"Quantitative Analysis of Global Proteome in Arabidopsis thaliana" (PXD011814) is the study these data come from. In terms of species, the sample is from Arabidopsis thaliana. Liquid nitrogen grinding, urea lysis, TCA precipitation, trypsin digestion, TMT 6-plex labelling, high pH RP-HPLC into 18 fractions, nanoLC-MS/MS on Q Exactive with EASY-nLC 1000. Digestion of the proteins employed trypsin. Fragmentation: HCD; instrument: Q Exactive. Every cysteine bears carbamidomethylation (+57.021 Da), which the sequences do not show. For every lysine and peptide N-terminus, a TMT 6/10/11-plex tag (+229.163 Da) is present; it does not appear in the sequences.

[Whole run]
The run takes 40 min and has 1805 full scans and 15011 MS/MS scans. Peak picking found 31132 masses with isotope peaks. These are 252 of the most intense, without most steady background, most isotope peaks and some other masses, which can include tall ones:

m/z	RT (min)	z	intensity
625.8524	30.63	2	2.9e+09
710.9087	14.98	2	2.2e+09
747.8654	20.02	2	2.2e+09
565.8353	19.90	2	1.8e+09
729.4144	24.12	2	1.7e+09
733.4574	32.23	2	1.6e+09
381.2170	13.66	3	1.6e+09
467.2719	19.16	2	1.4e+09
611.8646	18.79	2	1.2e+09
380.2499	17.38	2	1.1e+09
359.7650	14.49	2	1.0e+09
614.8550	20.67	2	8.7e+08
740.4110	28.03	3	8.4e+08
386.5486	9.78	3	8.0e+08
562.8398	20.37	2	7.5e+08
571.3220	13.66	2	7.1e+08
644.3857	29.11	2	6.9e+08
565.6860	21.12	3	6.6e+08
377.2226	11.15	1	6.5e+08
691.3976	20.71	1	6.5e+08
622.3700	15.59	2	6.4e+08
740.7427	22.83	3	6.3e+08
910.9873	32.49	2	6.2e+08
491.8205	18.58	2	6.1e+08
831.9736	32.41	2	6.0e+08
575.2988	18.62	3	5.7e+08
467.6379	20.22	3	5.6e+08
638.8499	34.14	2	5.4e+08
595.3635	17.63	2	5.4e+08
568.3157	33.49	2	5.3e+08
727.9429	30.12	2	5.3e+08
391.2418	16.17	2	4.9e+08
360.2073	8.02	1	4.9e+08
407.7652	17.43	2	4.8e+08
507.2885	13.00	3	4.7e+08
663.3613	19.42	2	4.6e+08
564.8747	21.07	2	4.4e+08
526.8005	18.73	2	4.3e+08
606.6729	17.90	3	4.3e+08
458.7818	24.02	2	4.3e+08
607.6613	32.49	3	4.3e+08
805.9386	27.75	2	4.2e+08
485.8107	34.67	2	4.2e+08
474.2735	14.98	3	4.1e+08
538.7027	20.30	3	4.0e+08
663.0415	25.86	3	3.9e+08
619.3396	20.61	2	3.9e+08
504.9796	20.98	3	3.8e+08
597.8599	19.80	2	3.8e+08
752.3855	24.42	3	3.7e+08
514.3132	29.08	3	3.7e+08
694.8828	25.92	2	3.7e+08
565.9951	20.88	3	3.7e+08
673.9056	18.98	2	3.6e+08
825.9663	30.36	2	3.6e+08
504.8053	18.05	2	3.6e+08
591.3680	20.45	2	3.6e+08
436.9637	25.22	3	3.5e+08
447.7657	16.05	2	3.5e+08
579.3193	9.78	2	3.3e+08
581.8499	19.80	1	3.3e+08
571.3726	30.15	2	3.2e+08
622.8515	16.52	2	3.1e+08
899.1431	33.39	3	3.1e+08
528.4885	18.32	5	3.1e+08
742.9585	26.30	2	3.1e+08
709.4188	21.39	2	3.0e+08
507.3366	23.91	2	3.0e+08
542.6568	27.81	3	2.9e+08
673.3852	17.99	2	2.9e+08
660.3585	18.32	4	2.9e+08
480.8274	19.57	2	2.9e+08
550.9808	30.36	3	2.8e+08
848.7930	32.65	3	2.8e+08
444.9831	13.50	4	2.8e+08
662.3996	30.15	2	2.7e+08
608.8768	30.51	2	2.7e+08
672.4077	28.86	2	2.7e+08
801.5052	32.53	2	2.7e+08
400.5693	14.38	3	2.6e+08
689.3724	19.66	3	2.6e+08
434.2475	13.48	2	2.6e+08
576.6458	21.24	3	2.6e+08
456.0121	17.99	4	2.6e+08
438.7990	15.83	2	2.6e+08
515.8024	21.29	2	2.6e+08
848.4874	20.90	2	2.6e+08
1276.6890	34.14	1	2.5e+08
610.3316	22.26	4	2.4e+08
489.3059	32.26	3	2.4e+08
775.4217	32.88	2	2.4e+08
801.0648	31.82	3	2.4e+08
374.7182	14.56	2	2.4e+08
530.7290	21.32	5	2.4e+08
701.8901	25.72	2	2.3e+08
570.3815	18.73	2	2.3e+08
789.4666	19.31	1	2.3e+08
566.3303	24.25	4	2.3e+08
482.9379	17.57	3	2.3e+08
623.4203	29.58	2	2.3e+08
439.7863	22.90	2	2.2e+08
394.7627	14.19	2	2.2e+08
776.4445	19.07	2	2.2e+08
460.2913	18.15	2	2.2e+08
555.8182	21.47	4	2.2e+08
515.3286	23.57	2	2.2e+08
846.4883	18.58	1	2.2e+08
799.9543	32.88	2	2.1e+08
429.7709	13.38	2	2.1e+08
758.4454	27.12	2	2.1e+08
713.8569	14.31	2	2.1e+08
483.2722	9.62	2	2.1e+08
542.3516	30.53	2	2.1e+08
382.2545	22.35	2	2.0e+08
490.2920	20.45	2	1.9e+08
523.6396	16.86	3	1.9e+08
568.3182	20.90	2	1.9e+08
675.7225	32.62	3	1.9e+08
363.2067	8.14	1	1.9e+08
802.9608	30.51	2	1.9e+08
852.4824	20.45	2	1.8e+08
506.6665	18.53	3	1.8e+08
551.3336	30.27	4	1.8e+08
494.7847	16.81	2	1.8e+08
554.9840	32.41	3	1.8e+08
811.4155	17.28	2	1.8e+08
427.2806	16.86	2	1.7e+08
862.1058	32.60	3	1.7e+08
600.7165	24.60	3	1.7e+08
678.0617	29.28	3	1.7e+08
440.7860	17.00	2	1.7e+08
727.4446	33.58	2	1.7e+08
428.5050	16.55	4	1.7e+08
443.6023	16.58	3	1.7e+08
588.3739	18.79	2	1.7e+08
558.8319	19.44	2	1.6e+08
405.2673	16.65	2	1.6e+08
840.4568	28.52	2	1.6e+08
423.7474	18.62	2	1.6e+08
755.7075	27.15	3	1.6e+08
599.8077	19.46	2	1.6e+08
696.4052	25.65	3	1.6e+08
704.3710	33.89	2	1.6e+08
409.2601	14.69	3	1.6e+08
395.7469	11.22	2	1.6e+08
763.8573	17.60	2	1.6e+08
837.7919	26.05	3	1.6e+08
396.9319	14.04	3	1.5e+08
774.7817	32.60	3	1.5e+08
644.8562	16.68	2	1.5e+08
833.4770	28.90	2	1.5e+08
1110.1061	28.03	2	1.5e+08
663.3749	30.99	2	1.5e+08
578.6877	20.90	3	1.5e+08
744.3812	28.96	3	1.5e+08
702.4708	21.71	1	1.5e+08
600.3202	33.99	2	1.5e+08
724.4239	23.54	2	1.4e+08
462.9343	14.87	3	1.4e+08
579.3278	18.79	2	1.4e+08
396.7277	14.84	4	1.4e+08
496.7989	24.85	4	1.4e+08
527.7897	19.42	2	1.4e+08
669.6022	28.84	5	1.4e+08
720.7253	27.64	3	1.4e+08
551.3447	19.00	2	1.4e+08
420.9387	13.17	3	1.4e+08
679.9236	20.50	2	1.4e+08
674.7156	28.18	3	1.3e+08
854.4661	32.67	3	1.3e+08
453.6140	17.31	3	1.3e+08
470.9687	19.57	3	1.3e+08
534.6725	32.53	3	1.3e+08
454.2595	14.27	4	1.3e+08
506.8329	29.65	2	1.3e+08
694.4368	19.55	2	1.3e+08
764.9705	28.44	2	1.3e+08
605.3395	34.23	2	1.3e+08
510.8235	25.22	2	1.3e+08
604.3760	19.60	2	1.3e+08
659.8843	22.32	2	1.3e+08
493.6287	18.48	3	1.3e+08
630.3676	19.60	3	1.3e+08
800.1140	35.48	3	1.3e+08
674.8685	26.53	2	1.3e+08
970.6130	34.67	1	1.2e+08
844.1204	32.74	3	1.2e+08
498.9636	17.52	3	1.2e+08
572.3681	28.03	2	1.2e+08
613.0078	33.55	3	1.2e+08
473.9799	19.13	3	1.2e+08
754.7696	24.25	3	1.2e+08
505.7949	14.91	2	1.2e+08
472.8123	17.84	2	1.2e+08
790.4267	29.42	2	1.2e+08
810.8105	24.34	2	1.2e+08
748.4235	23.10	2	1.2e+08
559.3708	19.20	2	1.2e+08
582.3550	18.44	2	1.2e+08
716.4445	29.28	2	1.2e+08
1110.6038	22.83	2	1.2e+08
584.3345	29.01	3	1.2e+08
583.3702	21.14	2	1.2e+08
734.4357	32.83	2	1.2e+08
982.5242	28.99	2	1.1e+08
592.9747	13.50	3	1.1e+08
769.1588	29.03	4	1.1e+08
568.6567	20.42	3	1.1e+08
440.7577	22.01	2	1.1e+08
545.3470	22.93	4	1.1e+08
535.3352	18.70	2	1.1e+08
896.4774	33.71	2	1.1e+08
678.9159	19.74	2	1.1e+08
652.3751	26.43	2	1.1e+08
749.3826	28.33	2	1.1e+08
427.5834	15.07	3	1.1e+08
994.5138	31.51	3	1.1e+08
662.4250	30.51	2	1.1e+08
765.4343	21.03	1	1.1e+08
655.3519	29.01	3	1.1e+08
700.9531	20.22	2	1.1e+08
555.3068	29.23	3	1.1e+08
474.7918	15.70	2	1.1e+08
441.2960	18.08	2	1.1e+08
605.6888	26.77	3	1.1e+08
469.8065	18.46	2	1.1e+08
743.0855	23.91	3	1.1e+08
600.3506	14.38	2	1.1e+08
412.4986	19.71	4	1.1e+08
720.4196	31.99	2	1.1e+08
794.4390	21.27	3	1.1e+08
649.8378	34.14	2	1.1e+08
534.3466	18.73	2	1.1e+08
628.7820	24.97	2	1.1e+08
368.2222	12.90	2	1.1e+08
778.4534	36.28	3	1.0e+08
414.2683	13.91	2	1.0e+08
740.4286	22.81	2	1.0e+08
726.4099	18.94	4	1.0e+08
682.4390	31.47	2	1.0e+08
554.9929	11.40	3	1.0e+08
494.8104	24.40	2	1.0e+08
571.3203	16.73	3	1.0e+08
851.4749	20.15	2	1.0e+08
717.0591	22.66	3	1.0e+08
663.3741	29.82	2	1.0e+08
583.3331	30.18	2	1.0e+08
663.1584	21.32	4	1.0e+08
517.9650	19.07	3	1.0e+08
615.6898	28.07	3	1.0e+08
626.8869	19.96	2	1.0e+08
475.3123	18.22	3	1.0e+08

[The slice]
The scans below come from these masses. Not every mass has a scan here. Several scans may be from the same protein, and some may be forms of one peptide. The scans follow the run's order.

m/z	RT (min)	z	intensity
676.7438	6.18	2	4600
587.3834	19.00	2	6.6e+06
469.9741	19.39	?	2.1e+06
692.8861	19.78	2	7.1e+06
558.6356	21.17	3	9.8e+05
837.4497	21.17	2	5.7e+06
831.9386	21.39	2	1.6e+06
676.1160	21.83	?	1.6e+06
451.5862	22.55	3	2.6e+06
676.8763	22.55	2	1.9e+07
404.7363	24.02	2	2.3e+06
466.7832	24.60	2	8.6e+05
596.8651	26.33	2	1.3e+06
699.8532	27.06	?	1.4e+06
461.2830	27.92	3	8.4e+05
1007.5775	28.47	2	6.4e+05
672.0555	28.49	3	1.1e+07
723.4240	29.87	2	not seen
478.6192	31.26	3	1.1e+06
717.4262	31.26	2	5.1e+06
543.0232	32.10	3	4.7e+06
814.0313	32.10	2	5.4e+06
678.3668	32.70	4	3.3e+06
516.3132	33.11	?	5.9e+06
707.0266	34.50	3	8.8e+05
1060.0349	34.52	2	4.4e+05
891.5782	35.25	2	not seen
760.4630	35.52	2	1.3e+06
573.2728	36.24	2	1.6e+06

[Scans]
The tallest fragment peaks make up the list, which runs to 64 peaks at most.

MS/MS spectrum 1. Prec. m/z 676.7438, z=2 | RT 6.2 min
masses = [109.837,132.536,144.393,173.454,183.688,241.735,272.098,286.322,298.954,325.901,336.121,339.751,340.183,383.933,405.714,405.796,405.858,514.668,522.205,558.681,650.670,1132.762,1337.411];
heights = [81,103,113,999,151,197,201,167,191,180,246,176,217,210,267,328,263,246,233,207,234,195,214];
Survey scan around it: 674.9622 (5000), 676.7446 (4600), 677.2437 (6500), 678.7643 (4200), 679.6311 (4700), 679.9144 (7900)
Annotated peaks: none made
Peptide: unidentified

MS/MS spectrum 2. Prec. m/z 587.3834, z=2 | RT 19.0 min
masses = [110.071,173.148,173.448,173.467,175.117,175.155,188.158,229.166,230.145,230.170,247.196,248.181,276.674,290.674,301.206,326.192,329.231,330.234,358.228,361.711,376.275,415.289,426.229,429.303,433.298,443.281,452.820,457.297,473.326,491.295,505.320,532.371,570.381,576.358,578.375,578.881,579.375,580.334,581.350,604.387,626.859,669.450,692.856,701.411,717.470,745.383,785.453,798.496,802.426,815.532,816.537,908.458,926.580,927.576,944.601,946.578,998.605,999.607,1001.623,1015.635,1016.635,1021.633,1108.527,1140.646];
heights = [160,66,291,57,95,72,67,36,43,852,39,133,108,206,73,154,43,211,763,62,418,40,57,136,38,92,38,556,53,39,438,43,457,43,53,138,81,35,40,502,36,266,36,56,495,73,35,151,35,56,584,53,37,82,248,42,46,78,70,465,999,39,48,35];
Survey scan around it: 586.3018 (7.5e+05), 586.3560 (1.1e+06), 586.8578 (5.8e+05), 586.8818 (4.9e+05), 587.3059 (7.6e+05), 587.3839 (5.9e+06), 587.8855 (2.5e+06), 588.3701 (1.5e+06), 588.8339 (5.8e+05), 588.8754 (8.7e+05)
Annotated peaks: none made
Peptide: unassigned

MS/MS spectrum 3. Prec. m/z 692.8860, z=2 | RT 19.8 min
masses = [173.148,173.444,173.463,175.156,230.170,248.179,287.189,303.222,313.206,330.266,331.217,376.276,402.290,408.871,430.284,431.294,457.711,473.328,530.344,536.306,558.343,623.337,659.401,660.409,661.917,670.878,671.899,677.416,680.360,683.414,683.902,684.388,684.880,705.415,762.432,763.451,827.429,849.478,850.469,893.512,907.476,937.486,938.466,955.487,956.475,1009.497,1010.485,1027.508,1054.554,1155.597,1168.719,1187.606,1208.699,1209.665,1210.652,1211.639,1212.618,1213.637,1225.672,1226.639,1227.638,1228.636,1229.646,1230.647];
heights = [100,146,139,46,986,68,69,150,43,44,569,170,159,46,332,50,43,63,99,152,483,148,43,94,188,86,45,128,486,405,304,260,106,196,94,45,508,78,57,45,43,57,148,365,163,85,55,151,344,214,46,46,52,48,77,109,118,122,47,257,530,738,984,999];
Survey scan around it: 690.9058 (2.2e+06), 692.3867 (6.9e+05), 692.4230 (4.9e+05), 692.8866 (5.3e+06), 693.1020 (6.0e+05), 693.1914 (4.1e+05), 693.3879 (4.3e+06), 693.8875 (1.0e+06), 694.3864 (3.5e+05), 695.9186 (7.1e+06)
Annotated peaks: 680.360 (y4), 331.217 (b1 +T), 705.415 (b4 +FLN), 1054.554 (b6 +WY), 1210.652 (b7 +R), 313.206 (y2-H2O), 303.222 (a1), 677.416 (a4), 230.170 (cleaved tag)
Peptide: TFLNWYRR
Estimated confidence: 40%
Other possibilities: SAGFLSGCK, 5%
Different peptides fit this precursor.
Protein: hypothetical protein (AT9943_LOCUS21008, A0A7G2FJP3), if the peptide is right

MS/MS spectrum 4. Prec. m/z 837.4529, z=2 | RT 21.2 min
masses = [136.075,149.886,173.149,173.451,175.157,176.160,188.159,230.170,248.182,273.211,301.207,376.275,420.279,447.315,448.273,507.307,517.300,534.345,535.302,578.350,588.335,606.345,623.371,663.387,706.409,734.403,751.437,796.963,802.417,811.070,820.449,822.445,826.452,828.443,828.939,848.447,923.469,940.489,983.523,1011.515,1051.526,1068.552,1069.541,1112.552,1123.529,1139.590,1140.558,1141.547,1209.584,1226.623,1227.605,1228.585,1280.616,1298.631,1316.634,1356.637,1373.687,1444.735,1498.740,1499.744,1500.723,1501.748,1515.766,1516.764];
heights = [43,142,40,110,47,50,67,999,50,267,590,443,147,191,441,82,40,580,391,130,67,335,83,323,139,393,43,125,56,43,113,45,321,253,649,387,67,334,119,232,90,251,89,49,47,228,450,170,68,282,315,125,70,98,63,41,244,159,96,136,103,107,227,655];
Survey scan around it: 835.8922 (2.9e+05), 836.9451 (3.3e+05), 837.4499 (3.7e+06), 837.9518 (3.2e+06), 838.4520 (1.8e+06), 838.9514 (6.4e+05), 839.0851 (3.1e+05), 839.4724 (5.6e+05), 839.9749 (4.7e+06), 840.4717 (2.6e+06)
Annotated peaks: 376.275 (y1 +K), 447.315 (y2 +A), 534.345 (y3 +S), 663.387 (y4 +E), 826.452 (y5 +Y), 940.489 (y6 +N), 1068.552 (y7 +Q), 1139.590 (y8 +A), 1226.623 (y9 +S), 1373.687 (y10 +F), 301.207 (b1 +A), 448.273 (b2 +F), 535.302 (b3 +S), 606.345 (b4 +A), 734.403 (b5 +Q), 848.447 (b6 +N), 1011.515 (b7 +Y), 1140.558 (b8 +E), 1298.631 (b10 +SA), 923.469 (y6-NH3), 1051.526 (y7-NH3), 517.300 (b3-H2O), 588.335 (b4-H2O), 1123.529 (b8-NH3), 1209.584 (b9-H2O), 1280.616 (b10-H2O), 273.211 (a1), 420.279 (a2), 507.307 (a3), 578.350 (a4), 706.409 (a5), 820.449 (a6), 1112.552 (a8), 828.443 (p-H2O^2), 828.939 (p-NH3^2), 136.075 (Y immonium), 230.170 (cleaved tag)
Peptide: AFSAQNYESAK
Estimated confidence: 90%
Other possibilities: none close
Protein: Protein NCA1 (NCA1, Q9M2V1)

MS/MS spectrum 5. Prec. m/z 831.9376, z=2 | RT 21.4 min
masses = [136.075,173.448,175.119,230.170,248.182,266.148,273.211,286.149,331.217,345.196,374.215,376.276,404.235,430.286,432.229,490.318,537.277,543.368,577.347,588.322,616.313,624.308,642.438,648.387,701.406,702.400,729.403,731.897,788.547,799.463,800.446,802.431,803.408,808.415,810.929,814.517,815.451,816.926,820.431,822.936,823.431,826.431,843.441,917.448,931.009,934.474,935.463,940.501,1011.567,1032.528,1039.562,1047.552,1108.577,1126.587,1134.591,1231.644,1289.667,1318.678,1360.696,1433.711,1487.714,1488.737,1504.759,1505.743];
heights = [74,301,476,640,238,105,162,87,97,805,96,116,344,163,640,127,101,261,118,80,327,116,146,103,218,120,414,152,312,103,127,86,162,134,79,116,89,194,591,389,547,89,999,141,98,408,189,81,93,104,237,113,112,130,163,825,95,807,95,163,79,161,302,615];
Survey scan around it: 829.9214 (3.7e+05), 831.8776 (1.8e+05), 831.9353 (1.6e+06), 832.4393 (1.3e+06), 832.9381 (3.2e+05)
Annotated peaks: 175.119 (y1 +R), 374.215 (y3 +AQ), 537.277 (y4 +Y), 624.308 (y5 +S), 820.431 (y7 +PV), 934.474 (y8 +N), 1047.552 (y9 +I), 1134.591 (y10 +S), 1231.644 (y11 +P), 1318.678 (y12 +S), 345.196 (b1 +D), 432.229 (b2 +S), 616.313 (b4 +PS), 729.403 (b5 +I), 843.441 (b6 +N), 940.501 (b7 +P), 1039.562 (b8 +V), 1126.587 (b9 +S), 1289.667 (b10 +Y), 1360.696 (b11 +A), 1488.737 (b12 +Q), 286.149 (y2-NH3), 803.408 (y7-NH3), 917.448 (y8-NH3), 1108.577 (b9-H2O), 404.235 (a2), 588.322 (a4), 701.406 (a5), 815.451 (a6), 1011.567 (a8), 822.936 (p-H2O^2), 823.431 (p-NH3^2), 136.075 (Y immonium), 230.170 (cleaved tag)
Peptide: DSPSINPVSYAQR
Estimated confidence: 99%
Other possibilities: none close
Protein: Large ribosomal subunit protein uL1c (AN1_LOCUS10774, A0A654F199)

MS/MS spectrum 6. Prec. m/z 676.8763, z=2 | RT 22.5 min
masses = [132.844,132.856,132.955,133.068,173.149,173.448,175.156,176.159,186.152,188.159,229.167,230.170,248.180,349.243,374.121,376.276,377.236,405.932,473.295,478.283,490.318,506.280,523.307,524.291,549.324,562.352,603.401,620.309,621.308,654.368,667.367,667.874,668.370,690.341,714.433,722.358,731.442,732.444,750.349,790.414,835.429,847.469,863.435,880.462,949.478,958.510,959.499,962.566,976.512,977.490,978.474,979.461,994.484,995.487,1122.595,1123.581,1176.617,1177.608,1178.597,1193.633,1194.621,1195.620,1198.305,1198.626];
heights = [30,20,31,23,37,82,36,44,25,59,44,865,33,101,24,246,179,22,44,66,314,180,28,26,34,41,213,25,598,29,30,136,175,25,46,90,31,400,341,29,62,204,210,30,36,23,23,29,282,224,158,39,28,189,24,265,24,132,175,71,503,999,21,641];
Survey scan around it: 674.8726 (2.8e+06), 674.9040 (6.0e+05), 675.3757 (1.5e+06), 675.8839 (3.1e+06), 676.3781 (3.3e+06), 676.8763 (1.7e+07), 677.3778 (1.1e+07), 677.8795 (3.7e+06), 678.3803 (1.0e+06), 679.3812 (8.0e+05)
Annotated peaks: 376.276 (y1 +K), 490.318 (y2 +N), 603.401 (y3 +I), 732.444 (y4 +E), 847.469 (y5 +D), 976.512 (y6 +E), 377.236 (b1 +F), 506.280 (b2 +E), 621.308 (b3 +D), 750.349 (b4 +E), 863.435 (b5 +I), 473.295 (y2-NH3), 714.433 (y4-H2O), 958.510 (y6-H2O), 349.243 (a1), 478.283 (a2), 722.358 (a4), 667.874 (p-H2O^2), 374.121 (internal EDE), 230.170 (cleaved tag), 668.370 (p-H2O^2 M+1)
Peptide: FEDEINK
Estimated confidence: 99%
Other possibilities: none close
Protein: Peptidyl-prolyl cis-trans isomerase CYP18-2 (CYP18-2, Q9SIH1)

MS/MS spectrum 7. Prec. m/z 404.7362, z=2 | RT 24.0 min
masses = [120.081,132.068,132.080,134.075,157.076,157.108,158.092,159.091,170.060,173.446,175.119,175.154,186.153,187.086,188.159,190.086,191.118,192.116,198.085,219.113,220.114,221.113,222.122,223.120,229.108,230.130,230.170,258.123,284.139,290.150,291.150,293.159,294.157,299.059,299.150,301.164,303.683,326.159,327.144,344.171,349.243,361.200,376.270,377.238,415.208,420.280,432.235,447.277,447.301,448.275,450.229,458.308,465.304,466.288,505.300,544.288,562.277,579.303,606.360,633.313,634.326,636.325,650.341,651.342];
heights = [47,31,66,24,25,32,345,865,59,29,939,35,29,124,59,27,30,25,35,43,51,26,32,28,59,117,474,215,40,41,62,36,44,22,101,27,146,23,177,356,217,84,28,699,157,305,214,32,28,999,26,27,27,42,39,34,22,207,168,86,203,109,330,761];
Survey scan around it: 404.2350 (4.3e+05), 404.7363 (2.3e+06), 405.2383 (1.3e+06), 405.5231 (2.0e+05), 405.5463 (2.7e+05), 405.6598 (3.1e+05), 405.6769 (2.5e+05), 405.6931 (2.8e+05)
Annotated peaks: none made
Peptide: unassigned

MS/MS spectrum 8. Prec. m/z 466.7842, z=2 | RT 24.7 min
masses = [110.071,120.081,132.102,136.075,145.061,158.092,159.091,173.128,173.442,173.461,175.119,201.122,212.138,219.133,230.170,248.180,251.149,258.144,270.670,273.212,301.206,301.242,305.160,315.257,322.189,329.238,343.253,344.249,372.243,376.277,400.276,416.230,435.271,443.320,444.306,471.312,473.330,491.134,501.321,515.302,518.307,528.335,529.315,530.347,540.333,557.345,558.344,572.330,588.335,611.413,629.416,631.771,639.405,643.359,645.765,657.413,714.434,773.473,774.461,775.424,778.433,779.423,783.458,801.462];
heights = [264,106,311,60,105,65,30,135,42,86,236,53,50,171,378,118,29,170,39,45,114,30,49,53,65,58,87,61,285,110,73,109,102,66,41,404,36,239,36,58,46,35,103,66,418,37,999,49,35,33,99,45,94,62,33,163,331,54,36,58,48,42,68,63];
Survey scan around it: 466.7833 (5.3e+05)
Annotated peaks: 132.102 (y1 +I), 219.133 (y2 +S), 301.206 (b1 +A), 372.243 (b2 +A), 471.312 (b3 +V), 558.344 (b4 +S), 657.413 (b5 +V), 714.434 (b6 +G), 801.462 (b7 +S), 201.122 (y2-H2O), 258.144 (y3-H2O), 540.333 (b4-H2O), 639.405 (b5-H2O), 783.458 (b7-H2O), 273.212 (a1), 344.249 (a2), 443.320 (a3), 530.347 (a4), 629.416 (a5), 773.473 (a7), 145.061 (internal GS), 230.170 (cleaved tag)
Peptide: AAVSVGSI
Estimated confidence: 99%
Other possibilities: none close
Protein: Methylesterase 17 (MES17, Q9SG92)

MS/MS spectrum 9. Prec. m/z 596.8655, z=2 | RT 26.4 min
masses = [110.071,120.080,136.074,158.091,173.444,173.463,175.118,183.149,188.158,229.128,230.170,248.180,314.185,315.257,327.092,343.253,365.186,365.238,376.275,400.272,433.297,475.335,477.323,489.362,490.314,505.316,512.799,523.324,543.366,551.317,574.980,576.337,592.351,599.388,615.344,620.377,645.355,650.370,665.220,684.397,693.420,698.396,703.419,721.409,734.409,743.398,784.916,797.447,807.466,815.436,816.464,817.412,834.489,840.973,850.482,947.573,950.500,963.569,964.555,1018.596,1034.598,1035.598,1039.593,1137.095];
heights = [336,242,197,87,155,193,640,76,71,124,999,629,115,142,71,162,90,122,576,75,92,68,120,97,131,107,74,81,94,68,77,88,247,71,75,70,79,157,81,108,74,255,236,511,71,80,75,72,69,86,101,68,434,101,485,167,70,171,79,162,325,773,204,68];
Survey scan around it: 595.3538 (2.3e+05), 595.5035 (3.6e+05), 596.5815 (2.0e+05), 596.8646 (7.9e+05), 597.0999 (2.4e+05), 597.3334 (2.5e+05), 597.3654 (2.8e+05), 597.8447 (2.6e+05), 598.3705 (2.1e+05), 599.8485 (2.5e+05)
Annotated peaks: 175.118 (y1 +R), 543.366 (y5), 850.482 (y8 +GSY), 343.253 (b1 +L), 400.272 (b2 +G), 650.370 (b4 +SY), 721.409 (b5 +A), 834.489 (b6 +L), 947.573 (b7 +I), 1018.596 (b8 +A), 158.091 (y1-NH3), 229.128 (y2-NH3), 315.257 (a1), 136.074 (Y immonium), 230.170 (cleaved tag)
Peptide: LGSYALIAR
Estimated confidence: 99%
Other possibilities: none close
Protein: Exportin-4 (At3g04490, A0A1I9LPW2)

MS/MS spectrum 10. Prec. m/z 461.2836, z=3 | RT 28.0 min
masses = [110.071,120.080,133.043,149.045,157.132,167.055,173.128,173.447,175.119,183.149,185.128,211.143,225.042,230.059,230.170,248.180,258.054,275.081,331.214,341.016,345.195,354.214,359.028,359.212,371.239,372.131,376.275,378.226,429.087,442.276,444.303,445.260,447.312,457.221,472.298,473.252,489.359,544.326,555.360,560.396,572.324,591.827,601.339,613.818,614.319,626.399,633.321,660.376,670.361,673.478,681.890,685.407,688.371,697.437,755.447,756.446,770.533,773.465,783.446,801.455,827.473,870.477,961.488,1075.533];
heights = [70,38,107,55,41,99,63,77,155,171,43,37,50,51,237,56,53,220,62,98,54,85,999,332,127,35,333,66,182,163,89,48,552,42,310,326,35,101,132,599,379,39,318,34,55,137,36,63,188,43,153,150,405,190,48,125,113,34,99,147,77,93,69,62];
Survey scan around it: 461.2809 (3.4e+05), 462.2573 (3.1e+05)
Annotated peaks: 175.119 (y1 +R), 371.239 (y3 +PV), 442.276 (y4 +A), 555.360 (y5 +L), 626.399 (y6 +A), 697.437 (y7 +A), 345.195 (b1 +D), 473.252 (b2 +Q), 572.324 (b3 +V), 685.407 (b4 +L), 756.446 (b5 +A), 827.473 (b6 +A), 354.214 (y3-NH3), 445.260 (a2), 544.326 (a3), 230.170 (cleaved tag)
Peptide: DQVLAALAPVR
Estimated confidence: 99%
Other possibilities: none close
Protein: Pectin acetylesterase 11 (PAE11, Q9FH82)

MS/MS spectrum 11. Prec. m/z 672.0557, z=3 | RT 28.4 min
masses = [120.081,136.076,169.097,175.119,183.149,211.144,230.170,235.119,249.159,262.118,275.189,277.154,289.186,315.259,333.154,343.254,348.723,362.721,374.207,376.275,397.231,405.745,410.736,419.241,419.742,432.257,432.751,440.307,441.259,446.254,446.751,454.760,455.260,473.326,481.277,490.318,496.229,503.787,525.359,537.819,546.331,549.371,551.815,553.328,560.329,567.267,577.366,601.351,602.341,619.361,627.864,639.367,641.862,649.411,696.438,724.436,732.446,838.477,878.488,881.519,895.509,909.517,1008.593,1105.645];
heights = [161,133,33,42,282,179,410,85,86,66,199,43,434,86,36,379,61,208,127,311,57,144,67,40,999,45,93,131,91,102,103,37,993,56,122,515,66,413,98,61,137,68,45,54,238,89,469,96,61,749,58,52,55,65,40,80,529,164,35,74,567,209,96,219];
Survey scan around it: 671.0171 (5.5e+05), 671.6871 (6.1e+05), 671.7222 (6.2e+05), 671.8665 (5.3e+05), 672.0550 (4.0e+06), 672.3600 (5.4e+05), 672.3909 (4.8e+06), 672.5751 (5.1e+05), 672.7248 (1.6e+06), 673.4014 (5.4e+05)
Annotated peaks: 376.275 (y1 +K), 490.318 (y2 +N), 619.361 (y3 +E), 732.446 (y4 +L), 895.509 (y5 +Y), 1008.593 (y6 +I), 1105.645 (y7 +P), 553.328 (y7^2), 343.254 (b1 +I), 440.307 (b2 +P), 577.366 (b3 +H), 289.186 (b3^2), 724.436 (b4 +F), 362.721 (b4^2), 838.477 (b5 +N), 419.742 (b5^2), 909.517 (b6 +A), 455.260 (b6^2), 503.787 (b7^2 +P), 560.329 (b8^2 +I), 641.862 (b9^2 +Y), 601.351 (y3-H2O), 878.488 (y5-NH3), 410.736 (b5-H2O^2), 446.254 (b6-H2O^2), 446.751 (b6-NH3^2), 551.815 (b8-NH3^2), 315.259 (a1), 549.371 (a3), 696.438 (a4), 881.519 (a6), 169.097 (internal AP), 183.149 (internal PI-CO), 211.144 (internal PI), 235.119 (internal PH), 249.159 (internal IY-CO), 262.118 (internal FN), 277.154 (internal IY), 333.154 (internal FNA), 374.207 (internal PIY), 496.229 (internal PHFN), 567.267 (internal PHFNA), 120.081 (F immonium), 136.076 (Y immonium), 230.170 (cleaved tag)
Peptide: IPHFNAPIYLENK
Estimated confidence: 99%
Other possibilities: none close
Protein: Putative H/ACA ribonucleoprotein complex subunit 1-like protein 1 (At3g03920, Q8VZT0)

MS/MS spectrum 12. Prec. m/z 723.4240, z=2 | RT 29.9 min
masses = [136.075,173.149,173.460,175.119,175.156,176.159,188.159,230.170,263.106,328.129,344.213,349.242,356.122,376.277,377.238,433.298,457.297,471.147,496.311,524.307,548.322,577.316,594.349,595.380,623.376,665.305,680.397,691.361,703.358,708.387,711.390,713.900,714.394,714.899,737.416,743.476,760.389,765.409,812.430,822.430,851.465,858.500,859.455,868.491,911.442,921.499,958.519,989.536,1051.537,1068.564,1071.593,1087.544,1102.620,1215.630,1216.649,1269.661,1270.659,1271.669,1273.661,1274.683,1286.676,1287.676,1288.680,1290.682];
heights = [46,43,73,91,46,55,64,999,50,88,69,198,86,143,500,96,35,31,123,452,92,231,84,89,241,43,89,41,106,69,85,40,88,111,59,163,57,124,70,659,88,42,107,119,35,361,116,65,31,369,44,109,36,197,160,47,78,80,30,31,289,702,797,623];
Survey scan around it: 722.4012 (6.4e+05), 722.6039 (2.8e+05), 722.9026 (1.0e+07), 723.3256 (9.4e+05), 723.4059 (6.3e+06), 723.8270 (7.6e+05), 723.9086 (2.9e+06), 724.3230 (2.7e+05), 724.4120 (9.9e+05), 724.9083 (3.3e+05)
Annotated peaks: 175.119 (y1 +R), 743.476 (y7), 858.500 (y8 +D), 989.536 (y9 +M), 1102.620 (y10 +L), 344.213 (b1 +N), 457.297 (b2 +L), 703.358 (b4 +MD), 760.389 (b5 +G), 859.455 (b6 +V), 958.519 (b7 +V), 1071.593 (b8 +L), 714.899 (p-NH3^2), 230.170 (cleaved tag)
Peptide: NLMDGVVLVTR
Estimated confidence: 90%
Other possibilities: none close
Protein: Threonine dehydratase biosynthetic, chloroplastic (OMR1, Q9ZSS6)

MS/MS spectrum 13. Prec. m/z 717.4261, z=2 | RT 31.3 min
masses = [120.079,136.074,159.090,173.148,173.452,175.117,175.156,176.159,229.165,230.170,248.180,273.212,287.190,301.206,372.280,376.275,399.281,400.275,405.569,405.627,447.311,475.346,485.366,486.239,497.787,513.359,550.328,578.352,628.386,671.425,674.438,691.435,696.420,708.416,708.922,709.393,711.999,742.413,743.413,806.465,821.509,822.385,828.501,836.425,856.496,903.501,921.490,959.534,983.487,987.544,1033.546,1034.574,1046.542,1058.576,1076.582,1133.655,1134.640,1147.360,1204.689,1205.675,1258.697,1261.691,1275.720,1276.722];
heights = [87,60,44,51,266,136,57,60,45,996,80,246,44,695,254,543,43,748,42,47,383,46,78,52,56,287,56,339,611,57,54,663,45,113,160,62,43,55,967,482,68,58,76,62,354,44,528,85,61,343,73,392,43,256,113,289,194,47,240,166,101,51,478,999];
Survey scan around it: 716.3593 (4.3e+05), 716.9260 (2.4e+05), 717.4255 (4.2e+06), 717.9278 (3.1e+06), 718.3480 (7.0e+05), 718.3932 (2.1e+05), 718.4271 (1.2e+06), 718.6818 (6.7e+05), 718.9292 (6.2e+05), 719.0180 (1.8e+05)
Annotated peaks: 376.275 (y1 +K), 447.311 (y2 +A), 578.352 (y3 +M), 691.435 (y4 +L), 806.465 (y5 +D), 921.490 (y6 +D), 1034.574 (y7 +I), 301.206 (b1 +A), 400.275 (b2 +V), 513.359 (b3 +I), 628.386 (b4 +D), 743.413 (b5 +D), 856.496 (b6 +L), 987.544 (b7 +M), 1058.576 (b8 +A), 273.212 (a1), 372.280 (a2), 485.366 (a3), 828.501 (a6), 708.416 (p-H2O^2), 230.170 (cleaved tag), 708.922 (p-H2O^2 M+1)
Peptide: AVIDDLMAK
Estimated confidence: 99%
Other possibilities: none close
Protein: Pectin acetylesterase 11 (PAE11, Q9FH82)

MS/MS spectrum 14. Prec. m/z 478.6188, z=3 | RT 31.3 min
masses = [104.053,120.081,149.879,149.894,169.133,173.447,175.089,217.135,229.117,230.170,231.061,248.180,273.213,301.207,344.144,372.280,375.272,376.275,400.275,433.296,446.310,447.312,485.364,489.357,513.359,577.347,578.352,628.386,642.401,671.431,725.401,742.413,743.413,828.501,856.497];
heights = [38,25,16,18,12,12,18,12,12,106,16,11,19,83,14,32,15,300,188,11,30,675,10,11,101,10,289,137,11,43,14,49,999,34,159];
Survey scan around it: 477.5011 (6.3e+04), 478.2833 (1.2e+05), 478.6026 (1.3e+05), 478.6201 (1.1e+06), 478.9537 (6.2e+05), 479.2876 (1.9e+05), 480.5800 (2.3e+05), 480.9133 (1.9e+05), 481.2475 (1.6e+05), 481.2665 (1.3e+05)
The same neutral mass as scan 13, at another charge and at about the same time. Shared peaks include that scan's b2, b3, b4, b5, b6, y1, y2 and y3.
Annotated peaks: 376.275 (y1 +K), 447.312 (y2 +A), 578.352 (y3 +M), 301.207 (b1 +A), 400.275 (b2 +V), 513.359 (b3 +I), 628.386 (b4 +D), 743.413 (b5 +D), 856.497 (b6 +L), 725.401 (b5-H2O), 273.213 (a1), 372.280 (a2), 485.364 (a3), 828.501 (a6), 229.117 (internal ID), 231.061 (internal DD), 344.144 (internal IDD), 104.053 (M immonium), 230.170 (cleaved tag)
Peptide: AVIDDLMAK
Estimated confidence: 99%
Other possibilities: none close
Protein: Pectin acetylesterase 11 (PAE11, Q9FH82)

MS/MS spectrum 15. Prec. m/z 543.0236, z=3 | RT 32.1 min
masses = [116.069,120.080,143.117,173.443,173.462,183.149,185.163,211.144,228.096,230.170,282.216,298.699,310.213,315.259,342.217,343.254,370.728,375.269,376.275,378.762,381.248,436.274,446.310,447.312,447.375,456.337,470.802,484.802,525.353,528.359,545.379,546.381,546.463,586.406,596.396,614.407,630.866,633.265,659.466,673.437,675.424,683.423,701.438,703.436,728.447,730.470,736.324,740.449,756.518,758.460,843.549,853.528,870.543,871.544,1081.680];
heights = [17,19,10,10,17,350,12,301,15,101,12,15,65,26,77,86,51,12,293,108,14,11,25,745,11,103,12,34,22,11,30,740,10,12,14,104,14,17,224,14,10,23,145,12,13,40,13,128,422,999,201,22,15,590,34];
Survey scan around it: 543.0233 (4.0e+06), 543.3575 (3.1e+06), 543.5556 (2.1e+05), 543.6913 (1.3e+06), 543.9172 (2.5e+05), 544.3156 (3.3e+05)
Annotated peaks: 376.275 (y1 +K), 447.312 (y2 +A), 546.381 (y3 +V), 659.466 (y4 +L), 756.518 (y5 +P), 378.762 (y5^2), 343.254 (b1 +L), 456.337 (b2 +L), 614.407 (b4 +SA), 701.438 (b5 +S), 758.460 (b6 +G), 871.544 (b7 +L), 1081.680 (b9 +PL), 596.396 (b4-H2O), 683.423 (b5-H2O), 740.449 (b6-H2O), 853.528 (b7-H2O), 315.259 (a1), 730.470 (a6), 843.549 (a7), 183.149 (internal LP-CO), 211.144 (internal LP), 310.213 (internal PLV), 381.248 (internal GLPL), 230.170 (cleaved tag)
Peptide: LLSASGLPLVAK
Estimated confidence: 99%
Other possibilities: none close
Protein: AT3g04650/F7O18_13 (At3g04650, Q9SR09)

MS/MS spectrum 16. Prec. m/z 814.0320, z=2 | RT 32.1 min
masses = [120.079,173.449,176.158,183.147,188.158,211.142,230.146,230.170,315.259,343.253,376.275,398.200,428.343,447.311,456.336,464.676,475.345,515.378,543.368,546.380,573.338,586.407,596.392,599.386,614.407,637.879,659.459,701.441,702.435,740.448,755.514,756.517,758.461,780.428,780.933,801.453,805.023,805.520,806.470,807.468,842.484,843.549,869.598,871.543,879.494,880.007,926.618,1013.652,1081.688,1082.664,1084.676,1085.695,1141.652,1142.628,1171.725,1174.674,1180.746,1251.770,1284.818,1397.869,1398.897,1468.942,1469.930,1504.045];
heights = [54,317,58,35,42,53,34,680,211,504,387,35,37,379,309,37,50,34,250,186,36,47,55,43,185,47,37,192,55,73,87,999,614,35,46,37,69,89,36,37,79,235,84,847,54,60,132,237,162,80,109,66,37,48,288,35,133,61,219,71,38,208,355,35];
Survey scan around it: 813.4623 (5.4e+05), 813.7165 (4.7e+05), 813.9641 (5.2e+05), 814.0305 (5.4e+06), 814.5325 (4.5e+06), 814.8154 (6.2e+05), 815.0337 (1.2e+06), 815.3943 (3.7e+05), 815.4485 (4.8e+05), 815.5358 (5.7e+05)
The same neutral mass as scan 15, in a different charge state and at about the same time. Recurring here: scan 15's b6, b7, b9, y1, y2, y3, y4 and y5.
Annotated peaks: 376.275 (y1 +K), 447.311 (y2 +A), 546.380 (y3 +V), 659.459 (y4 +L), 756.517 (y5 +P), 869.598 (y6 +L), 926.618 (y7 +G), 1013.652 (y8 +S), 1084.676 (y9 +A), 1171.725 (y10 +S), 1284.818 (y11 +L), 343.253 (b1 +L), 456.336 (b2 +L), 543.368 (b3 +S), 614.407 (b4 +A), 701.441 (b5 +S), 758.461 (b6 +G), 871.543 (b7 +L), 1081.688 (b9 +PL), 1180.746 (b10 +V), 1251.770 (b11 +A), 596.392 (b4-H2O), 740.448 (b6-H2O), 315.259 (a1), 428.343 (a2), 515.378 (a3), 586.407 (a4), 843.549 (a7), 805.023 (p-H2O^2), 805.520 (p-NH3^2), 183.147 (internal LP-CO), 211.142 (internal LP), 230.170 (cleaved tag)
Peptide: LLSASGLPLVAK
Estimated confidence: 99%
Other possibilities: none close
Protein: AT3g04650/F7O18_13 (At3g04650, Q9SR09)

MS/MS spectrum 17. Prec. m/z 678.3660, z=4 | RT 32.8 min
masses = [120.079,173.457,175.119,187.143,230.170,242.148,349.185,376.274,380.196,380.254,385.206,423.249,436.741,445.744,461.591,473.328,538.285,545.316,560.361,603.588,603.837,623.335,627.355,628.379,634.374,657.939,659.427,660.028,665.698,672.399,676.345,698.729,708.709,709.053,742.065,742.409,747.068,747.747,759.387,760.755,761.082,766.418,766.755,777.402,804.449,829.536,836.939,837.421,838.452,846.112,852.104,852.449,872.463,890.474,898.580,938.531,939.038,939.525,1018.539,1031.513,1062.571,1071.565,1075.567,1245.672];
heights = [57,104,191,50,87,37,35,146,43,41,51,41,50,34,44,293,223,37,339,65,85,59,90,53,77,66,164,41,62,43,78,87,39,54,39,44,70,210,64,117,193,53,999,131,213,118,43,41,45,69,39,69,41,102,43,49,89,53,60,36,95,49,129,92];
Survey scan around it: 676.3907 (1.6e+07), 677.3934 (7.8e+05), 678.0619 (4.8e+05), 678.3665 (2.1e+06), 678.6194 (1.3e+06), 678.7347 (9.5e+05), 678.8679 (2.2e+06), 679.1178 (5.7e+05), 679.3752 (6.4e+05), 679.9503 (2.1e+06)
Annotated peaks: none made
Peptide: unknown

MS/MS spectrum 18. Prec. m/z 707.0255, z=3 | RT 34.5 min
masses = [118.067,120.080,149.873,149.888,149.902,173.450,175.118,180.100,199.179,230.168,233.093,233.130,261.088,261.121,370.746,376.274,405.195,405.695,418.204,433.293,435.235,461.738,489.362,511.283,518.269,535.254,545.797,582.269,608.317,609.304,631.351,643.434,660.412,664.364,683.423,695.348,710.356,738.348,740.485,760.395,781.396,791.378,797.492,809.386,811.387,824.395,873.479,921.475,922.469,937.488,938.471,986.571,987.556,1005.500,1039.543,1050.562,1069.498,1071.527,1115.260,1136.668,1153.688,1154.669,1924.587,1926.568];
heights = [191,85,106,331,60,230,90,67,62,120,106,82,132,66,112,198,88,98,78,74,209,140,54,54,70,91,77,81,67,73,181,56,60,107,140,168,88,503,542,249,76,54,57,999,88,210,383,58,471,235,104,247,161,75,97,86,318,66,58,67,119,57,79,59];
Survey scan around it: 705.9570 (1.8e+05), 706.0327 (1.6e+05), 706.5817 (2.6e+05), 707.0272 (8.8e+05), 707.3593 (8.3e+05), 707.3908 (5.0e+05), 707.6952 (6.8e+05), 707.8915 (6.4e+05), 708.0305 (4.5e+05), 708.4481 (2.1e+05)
Annotated peaks: 175.118 (y1 +R), 435.235 (y3 +PY), 582.269 (y4 +M[Oxidation]), 695.348 (y5 +L), 824.395 (y6 +E), 937.488 (y7 +L), 1050.562 (y8 +I), 609.304 (b3 +SYE), 738.348 (b4 +E), 809.386 (b5 +A), 922.469 (b6 +L), 1069.498 (b7 +M[Oxidation]), 418.204 (y3-NH3), 518.269 (y4-CH4SO), 631.351 (y5-CH4SO), 760.395 (y6-CH4SO), 873.479 (y7-CH4SO), 791.378 (b5-H2O), 1005.500 (b7-CH4SO), 710.356 (a4), 781.396 (a5), 230.168 (cleaved tag)
Peptide: SYEEALM[Oxidation]ILELM[Oxidation]PYR
Estimated confidence: 99%
Other possibilities: none close
Protein: Large ribosomal subunit protein uL22c (rpl22, P56795)

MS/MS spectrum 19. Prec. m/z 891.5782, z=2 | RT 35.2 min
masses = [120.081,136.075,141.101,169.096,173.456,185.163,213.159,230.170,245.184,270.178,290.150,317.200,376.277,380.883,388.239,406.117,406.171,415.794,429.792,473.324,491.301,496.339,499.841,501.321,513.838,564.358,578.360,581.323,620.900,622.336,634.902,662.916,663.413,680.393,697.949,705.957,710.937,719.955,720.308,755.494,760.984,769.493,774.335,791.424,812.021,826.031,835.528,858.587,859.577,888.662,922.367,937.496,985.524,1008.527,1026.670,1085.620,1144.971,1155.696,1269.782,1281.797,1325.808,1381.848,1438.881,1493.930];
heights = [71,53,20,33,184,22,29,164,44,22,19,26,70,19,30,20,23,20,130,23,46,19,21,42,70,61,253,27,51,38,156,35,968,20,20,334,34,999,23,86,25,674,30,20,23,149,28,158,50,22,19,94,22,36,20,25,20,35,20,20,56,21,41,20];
Annotated peaks: 245.184 (y2 +LL), 317.200 (b1 +S), 388.239 (b2 +A), 501.321 (b3 +L), 858.587 (b4 +K), 1026.670 (b6 +PA), 513.838 (b6^2), 578.360 (b7^2 +E), 634.902 (b8^2 +L), 1325.808 (b9 +G), 663.413 (b9^2), 719.955 (b10^2 +L), 769.493 (b11^2 +V), 826.031 (b12^2 +L), 760.984 (b11-NH3^2), 473.324 (a3), 141.101 (internal PA-CO), 169.096 (internal PA), 185.163 (internal LV-CO), 213.159 (internal LV), 230.170 (cleaved tag)
Peptide: SALKPAELGLVLL
Estimated confidence: 99%
Other possibilities: none close
Protein: Glycylpeptide N-tetradecanoyltransferase 1 (NMT1, Q9LTR9)

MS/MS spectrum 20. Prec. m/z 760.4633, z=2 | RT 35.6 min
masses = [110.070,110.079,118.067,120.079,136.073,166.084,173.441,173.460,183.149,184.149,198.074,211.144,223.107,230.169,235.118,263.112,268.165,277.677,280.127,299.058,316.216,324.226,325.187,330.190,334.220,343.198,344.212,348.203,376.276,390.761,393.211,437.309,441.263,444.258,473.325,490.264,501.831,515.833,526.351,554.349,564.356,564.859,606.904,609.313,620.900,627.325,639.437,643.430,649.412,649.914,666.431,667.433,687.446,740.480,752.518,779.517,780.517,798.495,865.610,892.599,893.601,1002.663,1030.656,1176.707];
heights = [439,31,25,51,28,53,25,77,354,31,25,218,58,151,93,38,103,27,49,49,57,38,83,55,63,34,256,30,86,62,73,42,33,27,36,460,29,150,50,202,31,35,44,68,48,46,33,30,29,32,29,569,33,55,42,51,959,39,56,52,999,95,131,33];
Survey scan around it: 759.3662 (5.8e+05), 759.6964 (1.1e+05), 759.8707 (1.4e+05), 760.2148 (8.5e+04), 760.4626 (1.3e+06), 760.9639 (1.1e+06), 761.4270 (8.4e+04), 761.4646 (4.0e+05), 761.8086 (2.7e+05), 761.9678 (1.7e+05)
Annotated peaks: 166.084 (y1 +F), 223.107 (y2 +G), 280.127 (y3 +G), 393.211 (y4 +L), 490.264 (y5 +P), 627.325 (y6 +H), 1176.707 (y11), 344.212 (b1 +N), 441.263 (b2 +P), 554.349 (b3 +I), 667.433 (b4 +L), 780.517 (b5 +L), 893.601 (b6 +L), 1030.656 (b7 +H), 515.833 (b7^2), 564.356 (b8^2 +P), 620.900 (b9^2 +L), 649.412 (b10^2 +G), 316.216 (a1), 526.351 (a3), 639.437 (a4), 752.518 (a5), 865.610 (a6), 1002.663 (a7), 183.149 (internal PI-CO), 211.144 (internal PI), 235.118 (internal HP), 268.165 (internal PLG), 324.226 (internal PIL), 325.187 (internal PLGG), 348.203 (internal LHP), 437.309 (internal PILL), 110.070 (H immonium), 120.079 (F immonium), 230.169 (cleaved tag), 564.859 (b8^2 M+1), 649.914 (b10^2 M+1)
Peptide: NPILLLHPLGGF
Estimated confidence: 99%
Other possibilities: none close
Protein: ATP sulfurylase 1, chloroplastic (APS1, Q9LIK9) (or a close relative)

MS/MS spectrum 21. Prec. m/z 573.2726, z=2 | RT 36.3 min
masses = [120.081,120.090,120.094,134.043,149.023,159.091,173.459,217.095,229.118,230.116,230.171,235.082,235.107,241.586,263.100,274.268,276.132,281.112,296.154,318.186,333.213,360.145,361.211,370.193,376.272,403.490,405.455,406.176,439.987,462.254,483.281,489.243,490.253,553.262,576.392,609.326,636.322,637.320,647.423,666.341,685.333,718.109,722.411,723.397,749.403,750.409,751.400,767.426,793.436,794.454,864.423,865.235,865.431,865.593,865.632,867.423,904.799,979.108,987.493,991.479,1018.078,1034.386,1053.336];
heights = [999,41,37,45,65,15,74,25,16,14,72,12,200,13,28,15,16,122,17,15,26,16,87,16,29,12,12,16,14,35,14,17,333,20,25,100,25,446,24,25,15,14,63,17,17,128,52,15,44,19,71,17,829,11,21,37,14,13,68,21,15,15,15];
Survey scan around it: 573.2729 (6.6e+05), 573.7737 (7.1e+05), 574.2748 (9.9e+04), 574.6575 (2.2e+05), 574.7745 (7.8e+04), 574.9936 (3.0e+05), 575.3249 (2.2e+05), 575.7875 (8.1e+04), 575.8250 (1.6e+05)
Annotated peaks: 134.043 (y1 +D), 281.112 (y2 +F), 361.211 (b1 +M), 490.253 (b2 +E), 637.320 (b3 +F), 750.409 (b4 +L), 865.431 (b5 +D), 263.100 (y2-H2O), 333.213 (a1), 462.254 (a2), 609.326 (a3), 722.411 (a4), 229.118 (internal LD), 120.081 (F immonium), 230.171 (cleaved tag)
Peptide: MEFLDFD
Estimated confidence: 98%
Other possibilities: none close
Protein: Sm-like protein LSM1B (LSM1B, Q8LFL8)

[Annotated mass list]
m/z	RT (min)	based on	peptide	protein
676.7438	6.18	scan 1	unknown	-
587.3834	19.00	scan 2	unknown	-
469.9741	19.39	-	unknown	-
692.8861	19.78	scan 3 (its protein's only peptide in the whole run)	TFLNWYRR (only a guess)	hypothetical protein (A0A7G2FJP3), if the peptide is right (rests on one peptide)
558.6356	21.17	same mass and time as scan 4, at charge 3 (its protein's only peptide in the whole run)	AFSAQNYESAK	NCA1 (rests on one peptide)
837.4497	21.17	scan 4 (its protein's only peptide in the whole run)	AFSAQNYESAK	NCA1 (rests on one peptide)
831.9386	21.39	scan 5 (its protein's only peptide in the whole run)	DSPSINPVSYAQR	Large ribosomal subunit protein uL1c (A0A654F199) (rests on one peptide)
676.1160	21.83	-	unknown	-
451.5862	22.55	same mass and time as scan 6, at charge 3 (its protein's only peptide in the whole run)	FEDEINK	CYP18-2 (rests on one peptide)
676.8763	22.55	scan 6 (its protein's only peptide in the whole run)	FEDEINK	CYP18-2 (rests on one peptide)
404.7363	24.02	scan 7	unknown	-
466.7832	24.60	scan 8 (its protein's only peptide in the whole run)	AAVSVGSI	MES17 (rests on one peptide)
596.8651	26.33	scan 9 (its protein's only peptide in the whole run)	LGSYALIAR	Exportin-4 (A0A1I9LPW2) (rests on one peptide)
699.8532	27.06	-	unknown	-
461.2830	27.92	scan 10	DQVLAALAPVR	PAE11
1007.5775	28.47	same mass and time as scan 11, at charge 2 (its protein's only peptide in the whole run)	IPHFNAPIYLENK	At3g03920 (rests on one peptide)
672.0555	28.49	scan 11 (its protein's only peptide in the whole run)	IPHFNAPIYLENK	At3g03920 (rests on one peptide)
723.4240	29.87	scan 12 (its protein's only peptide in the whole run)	NLMDGVVLVTR	OMR1 (rests on one peptide)
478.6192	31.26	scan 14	AVIDDLMAK	PAE11
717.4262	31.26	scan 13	AVIDDLMAK	PAE11
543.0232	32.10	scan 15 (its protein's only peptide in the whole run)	LLSASGLPLVAK	AT3g04650/F7O18_13 (Q9SR09) (rests on one peptide)
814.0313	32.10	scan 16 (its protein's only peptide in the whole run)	LLSASGLPLVAK	AT3g04650/F7O18_13 (Q9SR09) (rests on one peptide)
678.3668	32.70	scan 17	unknown	-
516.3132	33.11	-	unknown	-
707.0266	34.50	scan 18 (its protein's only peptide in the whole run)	SYEEALM[Oxidation]ILELM[Oxidation]PYR	rpl22 (rests on one peptide)
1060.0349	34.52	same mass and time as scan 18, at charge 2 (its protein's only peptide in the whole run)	SYEEALM[Oxidation]ILELM[Oxidation]PYR	rpl22 (rests on one peptide)
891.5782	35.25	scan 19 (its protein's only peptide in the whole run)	SALKPAELGLVLL	NMT1 (rests on one peptide)
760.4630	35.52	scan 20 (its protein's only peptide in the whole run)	NPILLLHPLGGF	APS1 (or a close relative) (rests on one peptide)
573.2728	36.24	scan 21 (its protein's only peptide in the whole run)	MEFLDFD	LSM1B (rests on one peptide)

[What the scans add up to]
- Scans 10, 13 and 14: 2 peptides of Pectin acetylesterase 11 (PAE11, Q9FH82). These scans cover residues 149-157 and 309-319 of its 391 residues.